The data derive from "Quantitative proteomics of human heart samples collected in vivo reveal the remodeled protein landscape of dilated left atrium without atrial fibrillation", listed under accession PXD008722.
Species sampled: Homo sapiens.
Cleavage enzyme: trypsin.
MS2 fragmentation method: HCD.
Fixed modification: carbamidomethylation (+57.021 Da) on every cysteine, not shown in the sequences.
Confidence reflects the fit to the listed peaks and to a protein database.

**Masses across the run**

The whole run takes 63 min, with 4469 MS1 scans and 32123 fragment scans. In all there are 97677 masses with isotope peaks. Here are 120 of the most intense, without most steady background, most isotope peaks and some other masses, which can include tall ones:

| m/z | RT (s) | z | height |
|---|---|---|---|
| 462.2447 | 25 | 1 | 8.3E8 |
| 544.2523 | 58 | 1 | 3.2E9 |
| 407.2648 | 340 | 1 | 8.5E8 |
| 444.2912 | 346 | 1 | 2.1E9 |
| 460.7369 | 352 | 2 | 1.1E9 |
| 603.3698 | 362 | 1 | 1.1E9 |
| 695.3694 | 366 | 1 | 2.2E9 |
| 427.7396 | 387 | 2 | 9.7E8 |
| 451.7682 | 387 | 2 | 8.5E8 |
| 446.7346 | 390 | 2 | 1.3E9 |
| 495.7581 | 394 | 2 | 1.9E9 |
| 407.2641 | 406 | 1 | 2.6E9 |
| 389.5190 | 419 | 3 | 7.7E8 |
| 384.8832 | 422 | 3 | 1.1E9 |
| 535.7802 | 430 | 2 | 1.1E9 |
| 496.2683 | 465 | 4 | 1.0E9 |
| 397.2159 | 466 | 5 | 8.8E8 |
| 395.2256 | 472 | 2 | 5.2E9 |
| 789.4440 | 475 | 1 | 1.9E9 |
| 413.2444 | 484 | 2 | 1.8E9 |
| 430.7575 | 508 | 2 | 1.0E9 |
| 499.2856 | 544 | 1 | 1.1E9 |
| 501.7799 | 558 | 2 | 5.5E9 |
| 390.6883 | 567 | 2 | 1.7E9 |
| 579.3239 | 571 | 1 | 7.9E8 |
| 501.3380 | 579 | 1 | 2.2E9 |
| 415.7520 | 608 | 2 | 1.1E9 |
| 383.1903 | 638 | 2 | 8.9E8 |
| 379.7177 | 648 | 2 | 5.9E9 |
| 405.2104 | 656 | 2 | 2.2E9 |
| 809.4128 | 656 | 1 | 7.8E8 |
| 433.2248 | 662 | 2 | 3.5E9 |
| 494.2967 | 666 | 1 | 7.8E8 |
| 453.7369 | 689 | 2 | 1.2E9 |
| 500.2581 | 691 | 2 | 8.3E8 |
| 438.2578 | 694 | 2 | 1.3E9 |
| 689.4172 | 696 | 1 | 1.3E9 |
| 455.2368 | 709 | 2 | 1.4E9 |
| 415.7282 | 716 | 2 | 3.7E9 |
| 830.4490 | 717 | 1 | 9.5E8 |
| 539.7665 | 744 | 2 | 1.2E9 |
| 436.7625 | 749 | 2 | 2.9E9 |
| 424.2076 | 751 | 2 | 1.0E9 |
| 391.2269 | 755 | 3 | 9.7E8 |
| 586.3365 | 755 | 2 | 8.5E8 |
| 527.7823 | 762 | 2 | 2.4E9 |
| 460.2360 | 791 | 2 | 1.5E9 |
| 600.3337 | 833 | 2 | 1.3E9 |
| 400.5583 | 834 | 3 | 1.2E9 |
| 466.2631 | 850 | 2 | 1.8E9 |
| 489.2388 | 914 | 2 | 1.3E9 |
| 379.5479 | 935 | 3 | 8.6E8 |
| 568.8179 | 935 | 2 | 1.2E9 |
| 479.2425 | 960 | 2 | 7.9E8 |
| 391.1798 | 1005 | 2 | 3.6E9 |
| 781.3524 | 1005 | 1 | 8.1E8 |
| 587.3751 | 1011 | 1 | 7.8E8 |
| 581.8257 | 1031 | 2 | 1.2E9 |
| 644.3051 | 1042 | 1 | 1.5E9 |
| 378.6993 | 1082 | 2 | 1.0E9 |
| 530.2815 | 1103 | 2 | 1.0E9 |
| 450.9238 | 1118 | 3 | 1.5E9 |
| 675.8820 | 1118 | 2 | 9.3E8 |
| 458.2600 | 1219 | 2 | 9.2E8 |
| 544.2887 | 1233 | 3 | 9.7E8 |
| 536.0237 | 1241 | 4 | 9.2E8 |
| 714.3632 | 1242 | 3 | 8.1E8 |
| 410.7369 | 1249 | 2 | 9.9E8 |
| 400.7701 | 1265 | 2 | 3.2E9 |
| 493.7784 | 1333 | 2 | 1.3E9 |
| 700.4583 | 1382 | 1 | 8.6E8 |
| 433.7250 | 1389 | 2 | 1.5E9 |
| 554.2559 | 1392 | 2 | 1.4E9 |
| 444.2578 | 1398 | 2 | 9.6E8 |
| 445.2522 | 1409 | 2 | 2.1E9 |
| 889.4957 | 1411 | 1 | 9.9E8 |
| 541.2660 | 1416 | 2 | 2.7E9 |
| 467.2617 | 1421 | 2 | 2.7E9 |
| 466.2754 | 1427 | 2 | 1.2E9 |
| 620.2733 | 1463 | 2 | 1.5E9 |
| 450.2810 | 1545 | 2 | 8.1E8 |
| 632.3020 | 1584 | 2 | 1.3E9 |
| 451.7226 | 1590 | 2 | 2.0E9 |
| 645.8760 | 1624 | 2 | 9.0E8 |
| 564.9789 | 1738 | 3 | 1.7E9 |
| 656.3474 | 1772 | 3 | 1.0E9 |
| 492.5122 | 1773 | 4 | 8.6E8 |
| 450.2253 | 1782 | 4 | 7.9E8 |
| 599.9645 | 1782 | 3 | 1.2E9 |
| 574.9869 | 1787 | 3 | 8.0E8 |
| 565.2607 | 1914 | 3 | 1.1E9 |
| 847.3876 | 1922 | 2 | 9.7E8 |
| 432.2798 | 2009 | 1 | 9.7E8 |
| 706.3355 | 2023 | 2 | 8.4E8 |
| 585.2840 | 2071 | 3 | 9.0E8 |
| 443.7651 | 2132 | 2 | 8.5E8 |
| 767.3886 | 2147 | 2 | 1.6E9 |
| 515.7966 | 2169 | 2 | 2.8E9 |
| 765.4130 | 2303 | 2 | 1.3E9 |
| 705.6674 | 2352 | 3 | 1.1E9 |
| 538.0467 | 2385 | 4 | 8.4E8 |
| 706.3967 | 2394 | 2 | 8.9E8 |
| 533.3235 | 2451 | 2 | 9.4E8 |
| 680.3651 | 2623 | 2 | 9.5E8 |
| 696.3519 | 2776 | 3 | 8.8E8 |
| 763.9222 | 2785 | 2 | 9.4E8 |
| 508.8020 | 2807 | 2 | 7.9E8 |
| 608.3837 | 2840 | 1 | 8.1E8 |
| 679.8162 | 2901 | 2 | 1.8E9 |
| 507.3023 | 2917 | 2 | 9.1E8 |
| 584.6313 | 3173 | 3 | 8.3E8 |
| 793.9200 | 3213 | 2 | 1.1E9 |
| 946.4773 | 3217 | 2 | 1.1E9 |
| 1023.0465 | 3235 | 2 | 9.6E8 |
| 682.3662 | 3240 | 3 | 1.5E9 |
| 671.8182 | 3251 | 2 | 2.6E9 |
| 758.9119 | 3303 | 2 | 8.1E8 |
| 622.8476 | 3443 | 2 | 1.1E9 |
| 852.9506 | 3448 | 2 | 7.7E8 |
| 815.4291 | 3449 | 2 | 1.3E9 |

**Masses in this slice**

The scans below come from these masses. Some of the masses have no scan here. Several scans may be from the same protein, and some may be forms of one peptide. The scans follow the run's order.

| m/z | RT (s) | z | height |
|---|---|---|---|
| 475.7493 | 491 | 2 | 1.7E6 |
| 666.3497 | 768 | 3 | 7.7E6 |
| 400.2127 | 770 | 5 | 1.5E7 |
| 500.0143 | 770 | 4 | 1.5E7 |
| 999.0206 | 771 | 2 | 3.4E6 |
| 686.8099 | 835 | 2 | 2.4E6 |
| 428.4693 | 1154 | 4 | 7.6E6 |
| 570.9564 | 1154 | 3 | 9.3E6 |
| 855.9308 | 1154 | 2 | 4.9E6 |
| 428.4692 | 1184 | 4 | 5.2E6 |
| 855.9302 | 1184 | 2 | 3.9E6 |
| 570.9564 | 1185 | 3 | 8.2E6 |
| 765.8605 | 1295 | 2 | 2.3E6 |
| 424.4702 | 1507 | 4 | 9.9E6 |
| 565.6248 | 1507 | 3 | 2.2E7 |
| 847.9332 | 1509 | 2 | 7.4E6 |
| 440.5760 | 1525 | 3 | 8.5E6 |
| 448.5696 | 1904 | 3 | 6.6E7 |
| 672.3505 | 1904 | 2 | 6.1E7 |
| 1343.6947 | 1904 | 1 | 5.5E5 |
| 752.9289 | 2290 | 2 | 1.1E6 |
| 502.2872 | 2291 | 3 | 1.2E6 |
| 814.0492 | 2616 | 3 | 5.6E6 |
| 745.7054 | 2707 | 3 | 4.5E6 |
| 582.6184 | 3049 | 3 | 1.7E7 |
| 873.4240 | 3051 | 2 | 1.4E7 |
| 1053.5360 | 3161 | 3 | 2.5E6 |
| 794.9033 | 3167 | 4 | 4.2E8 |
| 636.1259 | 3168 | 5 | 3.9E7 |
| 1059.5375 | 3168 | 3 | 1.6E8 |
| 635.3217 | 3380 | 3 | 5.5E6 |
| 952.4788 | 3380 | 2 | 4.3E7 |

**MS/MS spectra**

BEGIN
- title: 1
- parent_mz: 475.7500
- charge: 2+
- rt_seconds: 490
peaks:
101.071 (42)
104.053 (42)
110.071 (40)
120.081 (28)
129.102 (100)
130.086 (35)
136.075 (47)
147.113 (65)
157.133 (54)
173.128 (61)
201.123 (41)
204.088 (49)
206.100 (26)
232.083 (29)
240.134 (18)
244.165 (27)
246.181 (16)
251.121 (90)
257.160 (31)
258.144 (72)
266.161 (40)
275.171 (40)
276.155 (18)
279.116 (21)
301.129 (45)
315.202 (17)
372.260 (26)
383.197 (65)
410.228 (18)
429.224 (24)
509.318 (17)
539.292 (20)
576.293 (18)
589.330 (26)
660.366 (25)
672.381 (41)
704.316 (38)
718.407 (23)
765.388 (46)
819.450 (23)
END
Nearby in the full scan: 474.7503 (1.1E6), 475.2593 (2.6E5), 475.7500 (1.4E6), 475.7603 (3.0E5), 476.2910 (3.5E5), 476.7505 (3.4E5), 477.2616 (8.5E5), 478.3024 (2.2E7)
First choice: MFYHKPK
Probability: 99%
Source protein: ATP-binding cassette sub-family D member 2 (ABCD2, Q9UBJ2)
Fragment matches: 104.053 -> imm(M), 110.071 -> imm(H), 120.081 -> imm(F), 129.102 -> y1-H2O, 130.086 -> y1-NH3, 136.075 -> imm(Y), 147.113 -> y1, 244.165 -> y2, 251.121 -> a2, 279.116 -> b2, 372.260 -> y3, 410.228 -> y6++, 429.224 -> int. YHK, 509.318 -> y4, 576.293 -> int. FYHK, 672.381 -> y5, 819.450 -> y6

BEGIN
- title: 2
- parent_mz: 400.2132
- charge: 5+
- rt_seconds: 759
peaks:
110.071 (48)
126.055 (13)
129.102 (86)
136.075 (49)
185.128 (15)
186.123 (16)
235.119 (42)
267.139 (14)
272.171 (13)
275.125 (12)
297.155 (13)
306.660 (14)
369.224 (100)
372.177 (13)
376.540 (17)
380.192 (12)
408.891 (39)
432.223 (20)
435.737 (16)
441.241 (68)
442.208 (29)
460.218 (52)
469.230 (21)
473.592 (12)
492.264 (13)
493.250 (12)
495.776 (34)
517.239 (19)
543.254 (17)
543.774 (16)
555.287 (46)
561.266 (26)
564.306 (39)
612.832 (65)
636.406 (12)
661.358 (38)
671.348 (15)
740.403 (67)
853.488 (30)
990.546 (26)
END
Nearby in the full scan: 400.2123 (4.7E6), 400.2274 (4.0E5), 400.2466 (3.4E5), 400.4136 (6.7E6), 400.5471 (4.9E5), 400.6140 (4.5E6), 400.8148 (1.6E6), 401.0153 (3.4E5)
First choice: EGKYTPPPHHIGKGEPRP
Probability: 99%
Source protein: NADH dehydrogenase [ubiquinone] iron-sulfur protein 5 (NDUFS5, O43920)
Fragment matches: 110.071 -> imm(H), 136.075 -> imm(Y), 186.123 -> int. GK, 235.119 -> int. PH, 272.171 -> y2, 275.125 -> int. HH, 297.155 -> b3-H2O, 369.224 -> y3, 372.177 -> int. PHH, 376.540 -> y10+++, 408.891 -> y11+++, 441.241 -> y12+++, 460.218 -> b4-H2O, 469.230 -> int. PPHH, 473.592 -> y13+++, 495.776 -> y9++, 555.287 -> y5, 561.266 -> b5-H2O, 564.306 -> y10++, 612.832 -> y11++, 661.358 -> y12++, 740.403 -> y7, 853.488 -> y8, 990.546 -> y9

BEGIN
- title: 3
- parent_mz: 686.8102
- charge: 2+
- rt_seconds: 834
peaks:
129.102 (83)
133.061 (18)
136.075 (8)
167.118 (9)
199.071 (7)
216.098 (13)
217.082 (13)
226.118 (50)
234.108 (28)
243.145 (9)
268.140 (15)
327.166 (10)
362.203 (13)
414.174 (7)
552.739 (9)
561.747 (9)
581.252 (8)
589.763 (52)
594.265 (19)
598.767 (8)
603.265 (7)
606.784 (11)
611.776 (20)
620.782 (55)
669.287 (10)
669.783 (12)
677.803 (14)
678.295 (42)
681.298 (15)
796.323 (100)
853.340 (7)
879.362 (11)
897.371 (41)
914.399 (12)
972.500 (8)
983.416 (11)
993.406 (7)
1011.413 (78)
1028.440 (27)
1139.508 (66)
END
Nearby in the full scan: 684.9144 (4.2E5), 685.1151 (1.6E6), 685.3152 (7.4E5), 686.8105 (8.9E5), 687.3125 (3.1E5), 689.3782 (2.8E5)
First choice: [Gln->pyro-Glu]-QRYYSDTNKTN
Probability: 99%
Source protein: Electron transfer flavoprotein regulatory factor 1 (ETFRF1, Q6IPR1)
Fragment matches: 133.061 -> y1, 136.075 -> imm(Y), 216.098 -> y2-H2O, 217.082 -> y2-NH3, 234.108 -> y2, 243.145 -> int. NK, 268.140 -> b2, 362.203 -> y3, 414.174 -> b3-NH3, 561.747 -> b9-NH3++, 594.265 -> b4, 611.776 -> b10-H2O++, 620.782 -> b10++, 677.803 -> prec-H2O++, 678.295 -> prec-NH3++, 681.298 -> b5, 796.323 -> b6, 879.362 -> b7-H2O, 897.371 -> b7, 983.416 -> a8, 993.406 -> b8-H2O, 1011.413 -> b8, 1139.508 -> b9

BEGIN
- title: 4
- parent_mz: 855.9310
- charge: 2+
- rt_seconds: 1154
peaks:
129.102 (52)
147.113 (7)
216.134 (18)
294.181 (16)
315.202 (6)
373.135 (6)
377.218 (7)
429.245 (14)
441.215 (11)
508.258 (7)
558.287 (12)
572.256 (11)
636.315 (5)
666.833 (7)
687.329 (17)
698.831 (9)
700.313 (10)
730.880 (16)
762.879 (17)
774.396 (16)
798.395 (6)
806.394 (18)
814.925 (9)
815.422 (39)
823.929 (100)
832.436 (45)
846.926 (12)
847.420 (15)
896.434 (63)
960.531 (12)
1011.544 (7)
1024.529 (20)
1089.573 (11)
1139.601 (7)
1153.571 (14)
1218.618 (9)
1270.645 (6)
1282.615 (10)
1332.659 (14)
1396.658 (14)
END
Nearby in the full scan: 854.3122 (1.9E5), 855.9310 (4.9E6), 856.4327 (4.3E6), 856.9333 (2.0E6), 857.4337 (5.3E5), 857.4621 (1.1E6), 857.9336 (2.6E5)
First choice: VSKNEEKPVQMM[Oxidation]FK
Probability: 98%
Source protein: Serpin B6 (SERPINB6, P35237)
Fragment matches: 129.102 -> y1-H2O, 147.113 -> y1, 216.134 -> int. SK, 294.181 -> y2, 315.202 -> b3, 373.135 -> int. NEE, 377.218 -> y3-CH4SO, 429.245 -> b4, 441.215 -> y3, 508.258 -> y4-CH4SO, 558.287 -> b5, 572.256 -> y4, 636.315 -> y5-CH4SO, 666.833 -> y11-CH4SO++, 687.329 -> b6, 698.831 -> y11++, 700.313 -> y5, 730.880 -> y12-CH4SO++, 762.879 -> y12++, 774.396 -> y13-CH4SO++, 798.395 -> b7-NH3, 806.394 -> y13++, 815.422 -> b7, 823.929 -> prec-CH4SO++, 832.436 -> y7-CH4SO, 846.926 -> prec-H2O++, 847.420 -> prec-NH3++, 896.434 -> y7, 960.531 -> y8-CH4SO, 1011.544 -> b9, 1024.529 -> y8, 1089.573 -> y9-CH4SO, 1139.601 -> b10, 1153.571 -> y9, 1218.618 -> y10-CH4SO, 1270.645 -> b11, 1282.615 -> y10, 1332.659 -> y11-CH4SO, 1396.658 -> y11

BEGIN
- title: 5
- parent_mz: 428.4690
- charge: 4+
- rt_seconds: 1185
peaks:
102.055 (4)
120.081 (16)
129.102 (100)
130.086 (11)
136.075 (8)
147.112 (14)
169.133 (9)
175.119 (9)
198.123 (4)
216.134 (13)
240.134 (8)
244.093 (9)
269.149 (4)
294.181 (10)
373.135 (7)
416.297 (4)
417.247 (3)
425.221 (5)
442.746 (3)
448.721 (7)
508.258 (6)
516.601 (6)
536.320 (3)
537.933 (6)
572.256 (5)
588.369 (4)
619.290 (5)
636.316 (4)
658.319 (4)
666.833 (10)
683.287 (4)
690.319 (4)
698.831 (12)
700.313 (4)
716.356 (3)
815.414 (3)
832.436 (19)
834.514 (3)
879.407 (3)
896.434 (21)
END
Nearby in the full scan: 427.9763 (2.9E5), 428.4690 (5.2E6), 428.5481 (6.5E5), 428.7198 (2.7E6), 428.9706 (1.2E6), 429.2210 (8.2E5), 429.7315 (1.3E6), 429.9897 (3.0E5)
Same neutral mass as scan 4, in a different charge state. A modification may sit on another residue here, which would move the fragments between the two sites. Recurring here: that scan's y1, y2, y4, y5, y7 and y11++.
First choice: VSKNEEKPVQM[Oxidation]MFK
Probability: 90%
Alternative assignments: VSKNEEKPVQMM[Oxidation]FK (10%)
Localization is not certain.
Source protein: Serpin B6 (SERPINB6, P35237)
Fragment matches (best match): 102.055 -> imm(E), 120.081 -> imm(F), 129.102 -> y1-H2O, 130.086 -> y1-NH3, 147.112 -> y1, 294.181 -> y2, 373.135 -> int. NEE, 425.221 -> y3, 448.721 -> y7++, 508.258 -> y4-CH4SO, 537.933 -> y13+++, 572.256 -> y4, 636.316 -> y5-CH4SO, 666.833 -> y11-CH4SO++, 683.287 -> y5-NH3, 690.319 -> y11-NH3++, 698.831 -> y11++, 700.313 -> y5, 832.436 -> y7-CH4SO, 879.407 -> y7-NH3, 896.434 -> y7

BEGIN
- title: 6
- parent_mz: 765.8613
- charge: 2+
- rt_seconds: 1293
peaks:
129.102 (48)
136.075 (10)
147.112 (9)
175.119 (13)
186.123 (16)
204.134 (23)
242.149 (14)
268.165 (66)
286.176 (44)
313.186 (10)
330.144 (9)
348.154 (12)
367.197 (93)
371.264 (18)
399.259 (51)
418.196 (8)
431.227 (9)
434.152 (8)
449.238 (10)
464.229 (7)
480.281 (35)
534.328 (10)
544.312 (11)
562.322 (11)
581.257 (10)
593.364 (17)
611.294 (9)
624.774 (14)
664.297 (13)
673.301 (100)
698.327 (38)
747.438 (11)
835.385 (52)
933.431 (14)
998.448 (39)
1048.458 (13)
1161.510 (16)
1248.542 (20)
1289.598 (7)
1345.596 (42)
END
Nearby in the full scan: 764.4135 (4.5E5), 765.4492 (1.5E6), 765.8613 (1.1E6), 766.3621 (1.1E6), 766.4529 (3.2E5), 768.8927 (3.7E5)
First choice: GKPSYYHSFGMTR
Probability: 99%
Source protein: Carotenoid-cleaving dioxygenase, mitochondrial (BCO2, Q9BYV7)
Fragment matches: 136.075 -> imm(Y), 175.119 -> y1, 186.123 -> b2, 313.186 -> int. KPS, 330.144 -> int. PSY-H2O, 348.154 -> int. PSY, 418.196 -> y7++, 464.229 -> y4, 581.257 -> y9++, 611.294 -> y5, 624.774 -> y10++, 664.297 -> y11-H2O++, 673.301 -> y11++, 698.327 -> y6, 835.385 -> y7, 998.448 -> y8, 1161.510 -> y9, 1248.542 -> y10, 1345.596 -> y11

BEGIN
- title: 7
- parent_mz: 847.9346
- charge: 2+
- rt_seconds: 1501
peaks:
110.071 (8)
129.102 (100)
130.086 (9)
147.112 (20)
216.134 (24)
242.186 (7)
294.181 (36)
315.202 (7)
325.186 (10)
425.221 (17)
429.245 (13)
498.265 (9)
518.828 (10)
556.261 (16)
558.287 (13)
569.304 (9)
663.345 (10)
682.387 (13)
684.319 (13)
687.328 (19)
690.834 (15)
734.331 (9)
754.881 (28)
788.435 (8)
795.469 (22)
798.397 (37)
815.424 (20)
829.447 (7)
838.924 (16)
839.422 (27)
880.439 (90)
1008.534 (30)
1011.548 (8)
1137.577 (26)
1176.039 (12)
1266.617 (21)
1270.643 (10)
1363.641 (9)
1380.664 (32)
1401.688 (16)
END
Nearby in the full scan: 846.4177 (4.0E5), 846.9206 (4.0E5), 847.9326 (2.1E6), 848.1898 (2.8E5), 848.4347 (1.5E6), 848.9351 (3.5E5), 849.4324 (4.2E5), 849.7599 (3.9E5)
Against scan 5, the neutral mass is about 15.99 Da lighter. Shared peaks include that scan's y1, y2 and y3. Shifted by that mass, divided by the ion's charge: scan 5's y4 to 556.261, y5 to 684.319, y7 to 880.439, y11++ to 690.834.
First choice: VSKNEEKPVQMMFK
Probability: 99%
Source protein: Serpin B6 (SERPINB6, P35237)
Fragment matches: 129.102 -> y1-H2O, 130.086 -> y1-NH3, 147.112 -> y1, 216.134 -> int. SK, 294.181 -> y2, 315.202 -> b3, 325.186 -> int. PVQ, 425.221 -> y3, 429.245 -> b4, 556.261 -> y4, 558.287 -> b5, 684.319 -> y5, 687.328 -> b6, 690.834 -> y11++, 734.331 -> int. PVQMMF, 754.881 -> y12++, 798.397 -> y13++, 815.424 -> b7, 838.924 -> prec-H2O++, 839.422 -> prec-NH3++, 880.439 -> y7, 1008.534 -> y8, 1011.548 -> b9, 1137.577 -> y9, 1266.617 -> y10, 1270.643 -> b11, 1363.641 -> y11-NH3, 1380.664 -> y11, 1401.688 -> b12

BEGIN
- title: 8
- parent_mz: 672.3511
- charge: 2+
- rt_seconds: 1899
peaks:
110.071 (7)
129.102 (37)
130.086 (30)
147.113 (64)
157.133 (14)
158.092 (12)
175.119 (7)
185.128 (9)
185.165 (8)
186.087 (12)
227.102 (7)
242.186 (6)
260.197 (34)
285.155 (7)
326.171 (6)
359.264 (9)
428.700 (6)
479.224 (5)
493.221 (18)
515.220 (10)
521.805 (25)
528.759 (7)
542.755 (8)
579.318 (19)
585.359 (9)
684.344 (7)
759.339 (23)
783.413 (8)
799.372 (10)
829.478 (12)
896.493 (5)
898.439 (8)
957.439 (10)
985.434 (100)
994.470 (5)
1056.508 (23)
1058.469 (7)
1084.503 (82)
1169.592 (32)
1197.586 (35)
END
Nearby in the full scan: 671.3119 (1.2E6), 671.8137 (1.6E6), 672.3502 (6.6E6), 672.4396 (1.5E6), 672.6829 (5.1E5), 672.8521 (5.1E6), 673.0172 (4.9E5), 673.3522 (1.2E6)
First choice: ADDGRPFPQ[Deamidated]VIK
Probability: 99%
Source protein: Fructose-bisphosphate aldolase A (ALDOA, P04075)
Fragment matches: 129.102 -> y1-H2O, 130.086 -> y1-NH3, 147.113 -> y1, 227.102 -> int. PQ[Deamidated], 242.186 -> y2-H2O, 260.197 -> y2, 326.171 -> int. PQ[Deamidated]V, 359.264 -> y3, 428.700 -> b8++, 493.221 -> b9++, 515.220 -> b5, 521.805 -> y9++, 542.755 -> b10++, 579.318 -> y10++, 585.359 -> y5, 759.339 -> b7, 829.478 -> y7, 957.439 -> a9, 985.434 -> b9, 1056.508 -> a10, 1084.503 -> b10, 1169.592 -> a11, 1197.586 -> b11

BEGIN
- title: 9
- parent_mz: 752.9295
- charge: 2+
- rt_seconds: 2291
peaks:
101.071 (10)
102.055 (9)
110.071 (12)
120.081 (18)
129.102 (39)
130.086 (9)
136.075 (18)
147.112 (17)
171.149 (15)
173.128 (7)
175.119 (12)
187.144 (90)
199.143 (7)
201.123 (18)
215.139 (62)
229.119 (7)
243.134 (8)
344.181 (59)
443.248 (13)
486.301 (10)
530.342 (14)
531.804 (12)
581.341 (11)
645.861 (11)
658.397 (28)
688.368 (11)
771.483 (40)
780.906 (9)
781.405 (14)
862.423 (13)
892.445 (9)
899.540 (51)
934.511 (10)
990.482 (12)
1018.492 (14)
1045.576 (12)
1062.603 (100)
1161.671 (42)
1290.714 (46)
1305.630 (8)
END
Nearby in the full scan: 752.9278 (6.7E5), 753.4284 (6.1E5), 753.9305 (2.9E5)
First choice: TLEVYQLQNLRK
Probability: 99%
Source protein: Carotenoid-cleaving dioxygenase, mitochondrial (BCO2, Q9BYV7)
Fragment matches: 101.071 -> imm(Q), 102.055 -> imm(E), 129.102 -> y1-H2O, 130.086 -> y1-NH3, 136.075 -> imm(Y), 147.112 -> y1, 187.144 -> a2, 201.123 -> int. EV-CO, 215.139 -> b2, 229.119 -> int. EV, 243.134 -> int. LE, 344.181 -> b3, 443.248 -> b4, 530.342 -> y4, 531.804 -> y8++, 581.341 -> y9++, 645.861 -> y10++, 658.397 -> y5, 771.483 -> y6, 899.540 -> y7, 1045.576 -> y8-NH3, 1062.603 -> y8, 1161.671 -> y9, 1290.714 -> y10

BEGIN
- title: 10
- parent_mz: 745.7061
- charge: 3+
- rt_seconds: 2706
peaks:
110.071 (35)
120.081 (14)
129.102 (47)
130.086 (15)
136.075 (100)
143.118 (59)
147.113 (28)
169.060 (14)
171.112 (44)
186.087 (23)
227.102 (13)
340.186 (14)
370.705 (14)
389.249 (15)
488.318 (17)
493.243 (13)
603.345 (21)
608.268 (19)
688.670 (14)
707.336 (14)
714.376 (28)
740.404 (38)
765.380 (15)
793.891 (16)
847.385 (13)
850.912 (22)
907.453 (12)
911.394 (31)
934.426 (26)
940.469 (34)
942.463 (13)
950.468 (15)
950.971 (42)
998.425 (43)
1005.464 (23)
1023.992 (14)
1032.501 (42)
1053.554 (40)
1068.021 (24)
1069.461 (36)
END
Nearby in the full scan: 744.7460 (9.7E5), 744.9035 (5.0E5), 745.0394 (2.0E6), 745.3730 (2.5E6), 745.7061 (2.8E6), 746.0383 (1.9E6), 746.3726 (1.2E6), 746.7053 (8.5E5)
First choice: GQTEGKIPELLASGM[Oxidation]VDNMTK
Probability: 99%
Source protein: Leukocyte elastase inhibitor (SERPINB1, P30740)
Fragment matches: 129.102 -> y1-H2O, 130.086 -> y1-NH3, 147.113 -> y1, 169.060 -> b2-NH3, 186.087 -> b2, 340.186 -> int. IPE, 493.243 -> y4, 608.268 -> y5, 707.336 -> y6, 714.376 -> b7, 911.394 -> y8, 934.426 -> y9-CH4SO, 940.469 -> b9, 998.425 -> y9, 1005.464 -> y10-CH4SO, 1053.554 -> b10, 1069.461 -> y10

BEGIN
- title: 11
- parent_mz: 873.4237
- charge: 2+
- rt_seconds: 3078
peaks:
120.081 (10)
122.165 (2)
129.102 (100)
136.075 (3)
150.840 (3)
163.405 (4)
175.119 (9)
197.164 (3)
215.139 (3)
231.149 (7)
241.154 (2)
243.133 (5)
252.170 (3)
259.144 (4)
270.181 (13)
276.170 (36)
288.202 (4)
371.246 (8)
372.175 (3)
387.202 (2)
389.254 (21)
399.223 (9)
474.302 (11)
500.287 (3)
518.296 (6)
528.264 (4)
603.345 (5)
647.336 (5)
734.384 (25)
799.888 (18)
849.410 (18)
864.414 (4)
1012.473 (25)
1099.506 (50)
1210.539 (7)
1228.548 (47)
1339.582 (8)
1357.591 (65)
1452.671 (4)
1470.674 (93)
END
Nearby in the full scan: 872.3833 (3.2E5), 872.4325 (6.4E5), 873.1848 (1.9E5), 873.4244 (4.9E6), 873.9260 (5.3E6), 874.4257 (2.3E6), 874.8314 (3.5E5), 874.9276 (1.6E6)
First choice: FKLEESYDMESVLR
Probability: 99%
Source protein: Serpin B6 (SERPINB6, P35237)
Fragment matches: 120.081 -> imm(F), 136.075 -> imm(Y), 175.119 -> y1, 215.139 -> int. LE-CO, 243.133 -> int. LE, 259.144 -> b2-NH3, 276.170 -> b2, 288.202 -> y2, 371.246 -> b3-H2O, 372.175 -> int. LEE, 389.254 -> b3, 474.302 -> y4, 500.287 -> b4-H2O, 518.296 -> b4, 603.345 -> y5, 647.336 -> b5, 799.888 -> y13++, 849.410 -> y7, 864.414 -> prec-H2O++, 1099.506 -> y9, 1210.539 -> y10-H2O, 1228.548 -> y10, 1339.582 -> y11-H2O, 1357.591 -> y11, 1452.671 -> y12-H2O, 1470.674 -> y12

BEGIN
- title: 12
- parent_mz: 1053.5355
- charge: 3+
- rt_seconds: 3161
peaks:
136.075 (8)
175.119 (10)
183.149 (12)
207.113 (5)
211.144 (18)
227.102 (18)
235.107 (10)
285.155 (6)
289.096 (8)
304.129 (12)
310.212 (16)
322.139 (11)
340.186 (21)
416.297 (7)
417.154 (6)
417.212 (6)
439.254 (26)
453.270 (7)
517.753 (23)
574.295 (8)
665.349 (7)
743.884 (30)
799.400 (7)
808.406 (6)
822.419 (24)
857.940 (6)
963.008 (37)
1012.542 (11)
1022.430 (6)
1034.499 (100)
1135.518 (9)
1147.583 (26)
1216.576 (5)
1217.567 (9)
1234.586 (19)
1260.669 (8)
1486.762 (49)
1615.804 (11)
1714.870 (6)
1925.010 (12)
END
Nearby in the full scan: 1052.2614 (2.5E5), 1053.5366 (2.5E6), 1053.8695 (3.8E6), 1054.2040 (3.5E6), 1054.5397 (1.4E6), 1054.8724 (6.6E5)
First choice: YASICQQNGIVPIVEPEILPDGD[Dehydrated]HDLKR
Probability: 45%
Alternative assignments: YASICQQNGIVPIVEPEILPDGDHD[Dehydrated]LKR (45%)
Localization is not certain.
Source protein: Fructose-bisphosphate aldolase A (ALDOA, P04075) (or a close relative)
Fragment matches (best match): 136.075 -> imm(Y), 175.119 -> y1, 183.149 -> int. PI-CO, 207.113 -> a2, 211.144 -> int. PI, 227.102 -> int. EP, 235.107 -> b2, 285.155 -> int. NGI, 289.096 -> int. CQ, 304.129 -> b3-H2O, 310.212 -> int. IVP, 322.139 -> b3, 340.186 -> int. PEI, 416.297 -> y3, 417.154 -> int. CQQ, 417.212 -> b4-H2O, 439.254 -> int. PIVE, 453.270 -> int. PEIL, 517.753 -> y9++, 574.295 -> y10++, 665.349 -> int. PIVEPE, 743.884 -> y13++, 799.400 -> y14-H2O++, 808.406 -> y14++, 822.419 -> y7, 857.940 -> y15++, 963.008 -> y17++, 1012.542 -> y18++, 1022.430 -> b9, 1034.499 -> y9, 1135.518 -> b10, 1147.583 -> y10, 1216.576 -> b11-H2O, 1217.567 -> b11-NH3, 1234.586 -> b11, 1260.669 -> y11, 1486.762 -> y13, 1615.804 -> y14, 1714.870 -> y15, 1925.010 -> y17

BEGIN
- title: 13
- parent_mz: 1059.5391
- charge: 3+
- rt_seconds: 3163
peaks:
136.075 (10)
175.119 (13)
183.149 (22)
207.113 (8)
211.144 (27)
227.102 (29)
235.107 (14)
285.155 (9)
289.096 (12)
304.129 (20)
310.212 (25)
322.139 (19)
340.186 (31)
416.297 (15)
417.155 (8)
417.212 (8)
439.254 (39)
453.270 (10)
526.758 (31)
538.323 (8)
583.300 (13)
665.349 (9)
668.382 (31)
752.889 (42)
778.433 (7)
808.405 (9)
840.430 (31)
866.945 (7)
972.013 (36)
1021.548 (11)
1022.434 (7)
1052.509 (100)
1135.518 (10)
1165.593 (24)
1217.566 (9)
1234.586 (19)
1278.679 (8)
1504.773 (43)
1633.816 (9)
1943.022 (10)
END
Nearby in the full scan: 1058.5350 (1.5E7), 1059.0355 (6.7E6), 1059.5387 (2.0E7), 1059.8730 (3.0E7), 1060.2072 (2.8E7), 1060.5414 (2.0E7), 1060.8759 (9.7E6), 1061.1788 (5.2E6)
First choice: YASICQQNGIVPIVEPEILPDGDHDLKR
Probability: 99%
Source protein: Fructose-bisphosphate aldolase A (ALDOA, P04075) (or a close relative)
Fragment matches: 136.075 -> imm(Y), 175.119 -> y1, 183.149 -> int. PI-CO, 207.113 -> a2, 211.144 -> int. PI, 227.102 -> int. EP, 235.107 -> b2, 285.155 -> int. NGI, 289.096 -> int. CQ, 304.129 -> b3-H2O, 310.212 -> int. IVP, 322.139 -> b3, 340.186 -> int. PEI, 416.297 -> y3, 417.155 -> int. CQQ, 417.212 -> b4-H2O, 439.254 -> int. PIVE, 453.270 -> int. PEIL, 526.758 -> y9++, 583.300 -> y10++, 665.349 -> int. PIVEPE, 668.382 -> y5, 752.889 -> y13++, 808.405 -> y14-H2O++, 840.430 -> y7, 866.945 -> y15++, 972.013 -> y17++, 1021.548 -> y18++, 1022.434 -> b9, 1052.509 -> y9, 1135.518 -> b10, 1165.593 -> y10, 1217.566 -> b11-NH3, 1234.586 -> b11, 1278.679 -> y11, 1504.773 -> y13, 1633.816 -> y14, 1943.022 -> y17

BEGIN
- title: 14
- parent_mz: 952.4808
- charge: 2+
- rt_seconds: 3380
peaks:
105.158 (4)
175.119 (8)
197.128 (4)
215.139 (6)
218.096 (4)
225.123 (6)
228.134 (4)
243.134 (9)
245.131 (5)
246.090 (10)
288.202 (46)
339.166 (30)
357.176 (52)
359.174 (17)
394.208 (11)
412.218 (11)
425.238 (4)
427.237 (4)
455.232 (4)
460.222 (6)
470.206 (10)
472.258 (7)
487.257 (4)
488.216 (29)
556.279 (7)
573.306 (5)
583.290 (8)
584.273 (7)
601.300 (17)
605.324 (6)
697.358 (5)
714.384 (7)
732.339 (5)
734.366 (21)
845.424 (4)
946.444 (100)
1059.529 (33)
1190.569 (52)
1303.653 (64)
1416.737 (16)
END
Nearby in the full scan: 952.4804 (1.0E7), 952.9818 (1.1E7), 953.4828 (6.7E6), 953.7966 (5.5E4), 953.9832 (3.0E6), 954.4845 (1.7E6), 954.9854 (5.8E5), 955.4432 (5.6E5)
First choice: ELNMIIMLPDETTDLR
Probability: 99%
Source protein: Serpin B6 (SERPINB6, P35237)
Fragment matches: 175.119 -> y1, 215.139 -> a2, 218.096 -> int. NM-CO, 225.123 -> b2-H2O, 228.134 -> int. LN, 243.134 -> b2, 245.131 -> int. MI, 246.090 -> int. NM, 288.202 -> y2, 339.166 -> b3-H2O, 357.176 -> b3, 359.174 -> int. LNM, 460.222 -> a4, 470.206 -> b4-H2O, 472.258 -> int. LNMI, 488.216 -> b4, 573.306 -> a5, 583.290 -> b5-H2O, 584.273 -> b5-NH3, 601.300 -> b5, 605.324 -> y5, 697.358 -> b6-NH3, 714.384 -> b6, 734.366 -> y6, 845.424 -> b7, 946.444 -> y8, 1059.529 -> y9, 1190.569 -> y10, 1303.653 -> y11, 1416.737 -> y12

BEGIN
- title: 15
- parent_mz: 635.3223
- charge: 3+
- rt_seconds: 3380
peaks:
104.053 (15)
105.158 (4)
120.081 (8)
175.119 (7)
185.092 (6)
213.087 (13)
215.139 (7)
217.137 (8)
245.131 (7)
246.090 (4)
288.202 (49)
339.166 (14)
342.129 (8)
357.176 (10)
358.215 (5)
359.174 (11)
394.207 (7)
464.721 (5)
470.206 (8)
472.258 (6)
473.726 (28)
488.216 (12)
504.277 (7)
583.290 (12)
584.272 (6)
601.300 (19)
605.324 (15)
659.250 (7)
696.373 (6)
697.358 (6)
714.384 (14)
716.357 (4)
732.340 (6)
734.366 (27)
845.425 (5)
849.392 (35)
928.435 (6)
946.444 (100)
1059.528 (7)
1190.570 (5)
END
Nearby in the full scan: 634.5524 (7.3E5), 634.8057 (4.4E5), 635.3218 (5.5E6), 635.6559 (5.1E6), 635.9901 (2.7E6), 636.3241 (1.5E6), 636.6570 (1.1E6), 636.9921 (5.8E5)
The same neutral mass as scan 14, in a different charge state and at about the same time. Shared peaks include scan 14's b7, y1, y2, y5, y6, y8, y9 and y10.
First choice: ELNMIIMLPDETTDLR
Probability: 99%
Source protein: Serpin B6 (SERPINB6, P35237)
Fragment matches: 104.053 -> imm(M), 175.119 -> y1, 185.092 -> int. PD-CO, 213.087 -> int. PD, 215.139 -> a2, 217.137 -> int. MI-CO, 245.131 -> int. MI, 246.090 -> int. NM, 288.202 -> y2, 339.166 -> b3-H2O, 342.129 -> int. PDE, 357.176 -> b3, 358.215 -> int. MII, 359.174 -> y6-NH3++, 464.721 -> y8-H2O++, 470.206 -> b4-H2O, 472.258 -> int. LNMI, 473.726 -> y8++, 488.216 -> b4, 504.277 -> y4, 583.290 -> b5-H2O, 584.272 -> b5-NH3, 601.300 -> b5, 605.324 -> y5, 659.250 -> int. PDETTD, 696.373 -> b6-H2O, 697.358 -> b6-NH3, 714.384 -> b6, 716.357 -> y6-H2O, 734.366 -> y6, 845.425 -> b7, 849.392 -> y7, 928.435 -> y8-H2O, 946.444 -> y8, 1059.528 -> y9, 1190.570 -> y10

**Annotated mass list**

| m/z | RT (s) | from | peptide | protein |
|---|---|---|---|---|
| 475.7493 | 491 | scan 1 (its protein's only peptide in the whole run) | MFYHKPK | ABCD2 (rests on one peptide) |
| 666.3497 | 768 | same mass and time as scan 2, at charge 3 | EGKYTPPPHHIGKGEPRP | NDUFS5 |
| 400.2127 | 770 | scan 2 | EGKYTPPPHHIGKGEPRP | NDUFS5 |
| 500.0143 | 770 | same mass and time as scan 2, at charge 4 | EGKYTPPPHHIGKGEPRP | NDUFS5 |
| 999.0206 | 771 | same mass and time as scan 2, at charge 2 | EGKYTPPPHHIGKGEPRP | NDUFS5 |
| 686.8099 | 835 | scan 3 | [Gln->pyro-Glu]-QRYYSDTNKTN | ETFRF1 |
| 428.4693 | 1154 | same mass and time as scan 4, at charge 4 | VSKNEEKPVQMM[Oxidation]FK | SERPINB6 |
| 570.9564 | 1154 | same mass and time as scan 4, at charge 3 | VSKNEEKPVQMM[Oxidation]FK | SERPINB6 |
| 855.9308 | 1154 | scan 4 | VSKNEEKPVQMM[Oxidation]FK | SERPINB6 |
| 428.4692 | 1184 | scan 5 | VSKNEEKPVQM[Oxidation]MFK (site uncertain) | SERPINB6 |
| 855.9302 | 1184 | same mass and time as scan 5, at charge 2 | VSKNEEKPVQM[Oxidation]MFK (site uncertain) | SERPINB6 |
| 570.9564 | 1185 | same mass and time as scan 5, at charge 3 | VSKNEEKPVQM[Oxidation]MFK (site uncertain) | SERPINB6 |
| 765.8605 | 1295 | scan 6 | GKPSYYHSFGMTR | BCO2 |
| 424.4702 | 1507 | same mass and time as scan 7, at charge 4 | VSKNEEKPVQMMFK | SERPINB6 |
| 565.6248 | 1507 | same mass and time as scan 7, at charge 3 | VSKNEEKPVQMMFK | SERPINB6 |
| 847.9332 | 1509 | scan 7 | VSKNEEKPVQMMFK | SERPINB6 |
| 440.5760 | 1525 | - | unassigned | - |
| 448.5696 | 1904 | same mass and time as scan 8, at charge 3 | ADDGRPFPQ[Deamidated]VIK | ALDOA |
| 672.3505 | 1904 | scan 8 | ADDGRPFPQ[Deamidated]VIK | ALDOA |
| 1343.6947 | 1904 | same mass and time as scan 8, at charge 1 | ADDGRPFPQ[Deamidated]VIK | ALDOA |
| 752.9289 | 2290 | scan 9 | TLEVYQLQNLRK | BCO2 |
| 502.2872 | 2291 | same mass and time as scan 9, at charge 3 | TLEVYQLQNLRK | BCO2 |
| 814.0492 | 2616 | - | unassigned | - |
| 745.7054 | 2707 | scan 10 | GQTEGKIPELLASGM[Oxidation]VDNMTK | SERPINB1 |
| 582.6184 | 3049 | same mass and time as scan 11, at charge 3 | FKLEESYDMESVLR | SERPINB6 |
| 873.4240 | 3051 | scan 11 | FKLEESYDMESVLR | SERPINB6 |
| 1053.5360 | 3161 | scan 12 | YASICQQNGIVPIVEPEILPDGD[Dehydrated]HDLKR (site uncertain) | ALDOA (or a close relative) |
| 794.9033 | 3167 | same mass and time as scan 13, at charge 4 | YASICQQNGIVPIVEPEILPDGDHDLKR | ALDOA (or a close relative) |
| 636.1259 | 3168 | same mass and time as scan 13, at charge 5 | YASICQQNGIVPIVEPEILPDGDHDLKR | ALDOA (or a close relative) |
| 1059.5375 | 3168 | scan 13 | YASICQQNGIVPIVEPEILPDGDHDLKR | ALDOA (or a close relative) |
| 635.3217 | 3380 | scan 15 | ELNMIIMLPDETTDLR | SERPINB6 |
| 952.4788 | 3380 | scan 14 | ELNMIIMLPDETTDLR | SERPINB6 |

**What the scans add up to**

- Scans 4, 5, 7, 11, 14 and 15: 3 peptides of Serpin B6 (SERPINB6, P35237). These scans cover residues 189-202, 227-242 and 274-287 of its 376 residues.
- Scans 6 and 9: 2 peptides of Carotenoid-cleaving dioxygenase, mitochondrial (BCO2, Q9BYV7). These scans cover residues 280-292 and 380-391 of its 579 residues.
- Scans 8, 12 and 13: 2 peptides of Fructose-bisphosphate aldolase A (ALDOA, P04075). These scans cover residues 88-99 and 174-201 of its 364 residues. 1 of the peptides could also come from a close relative.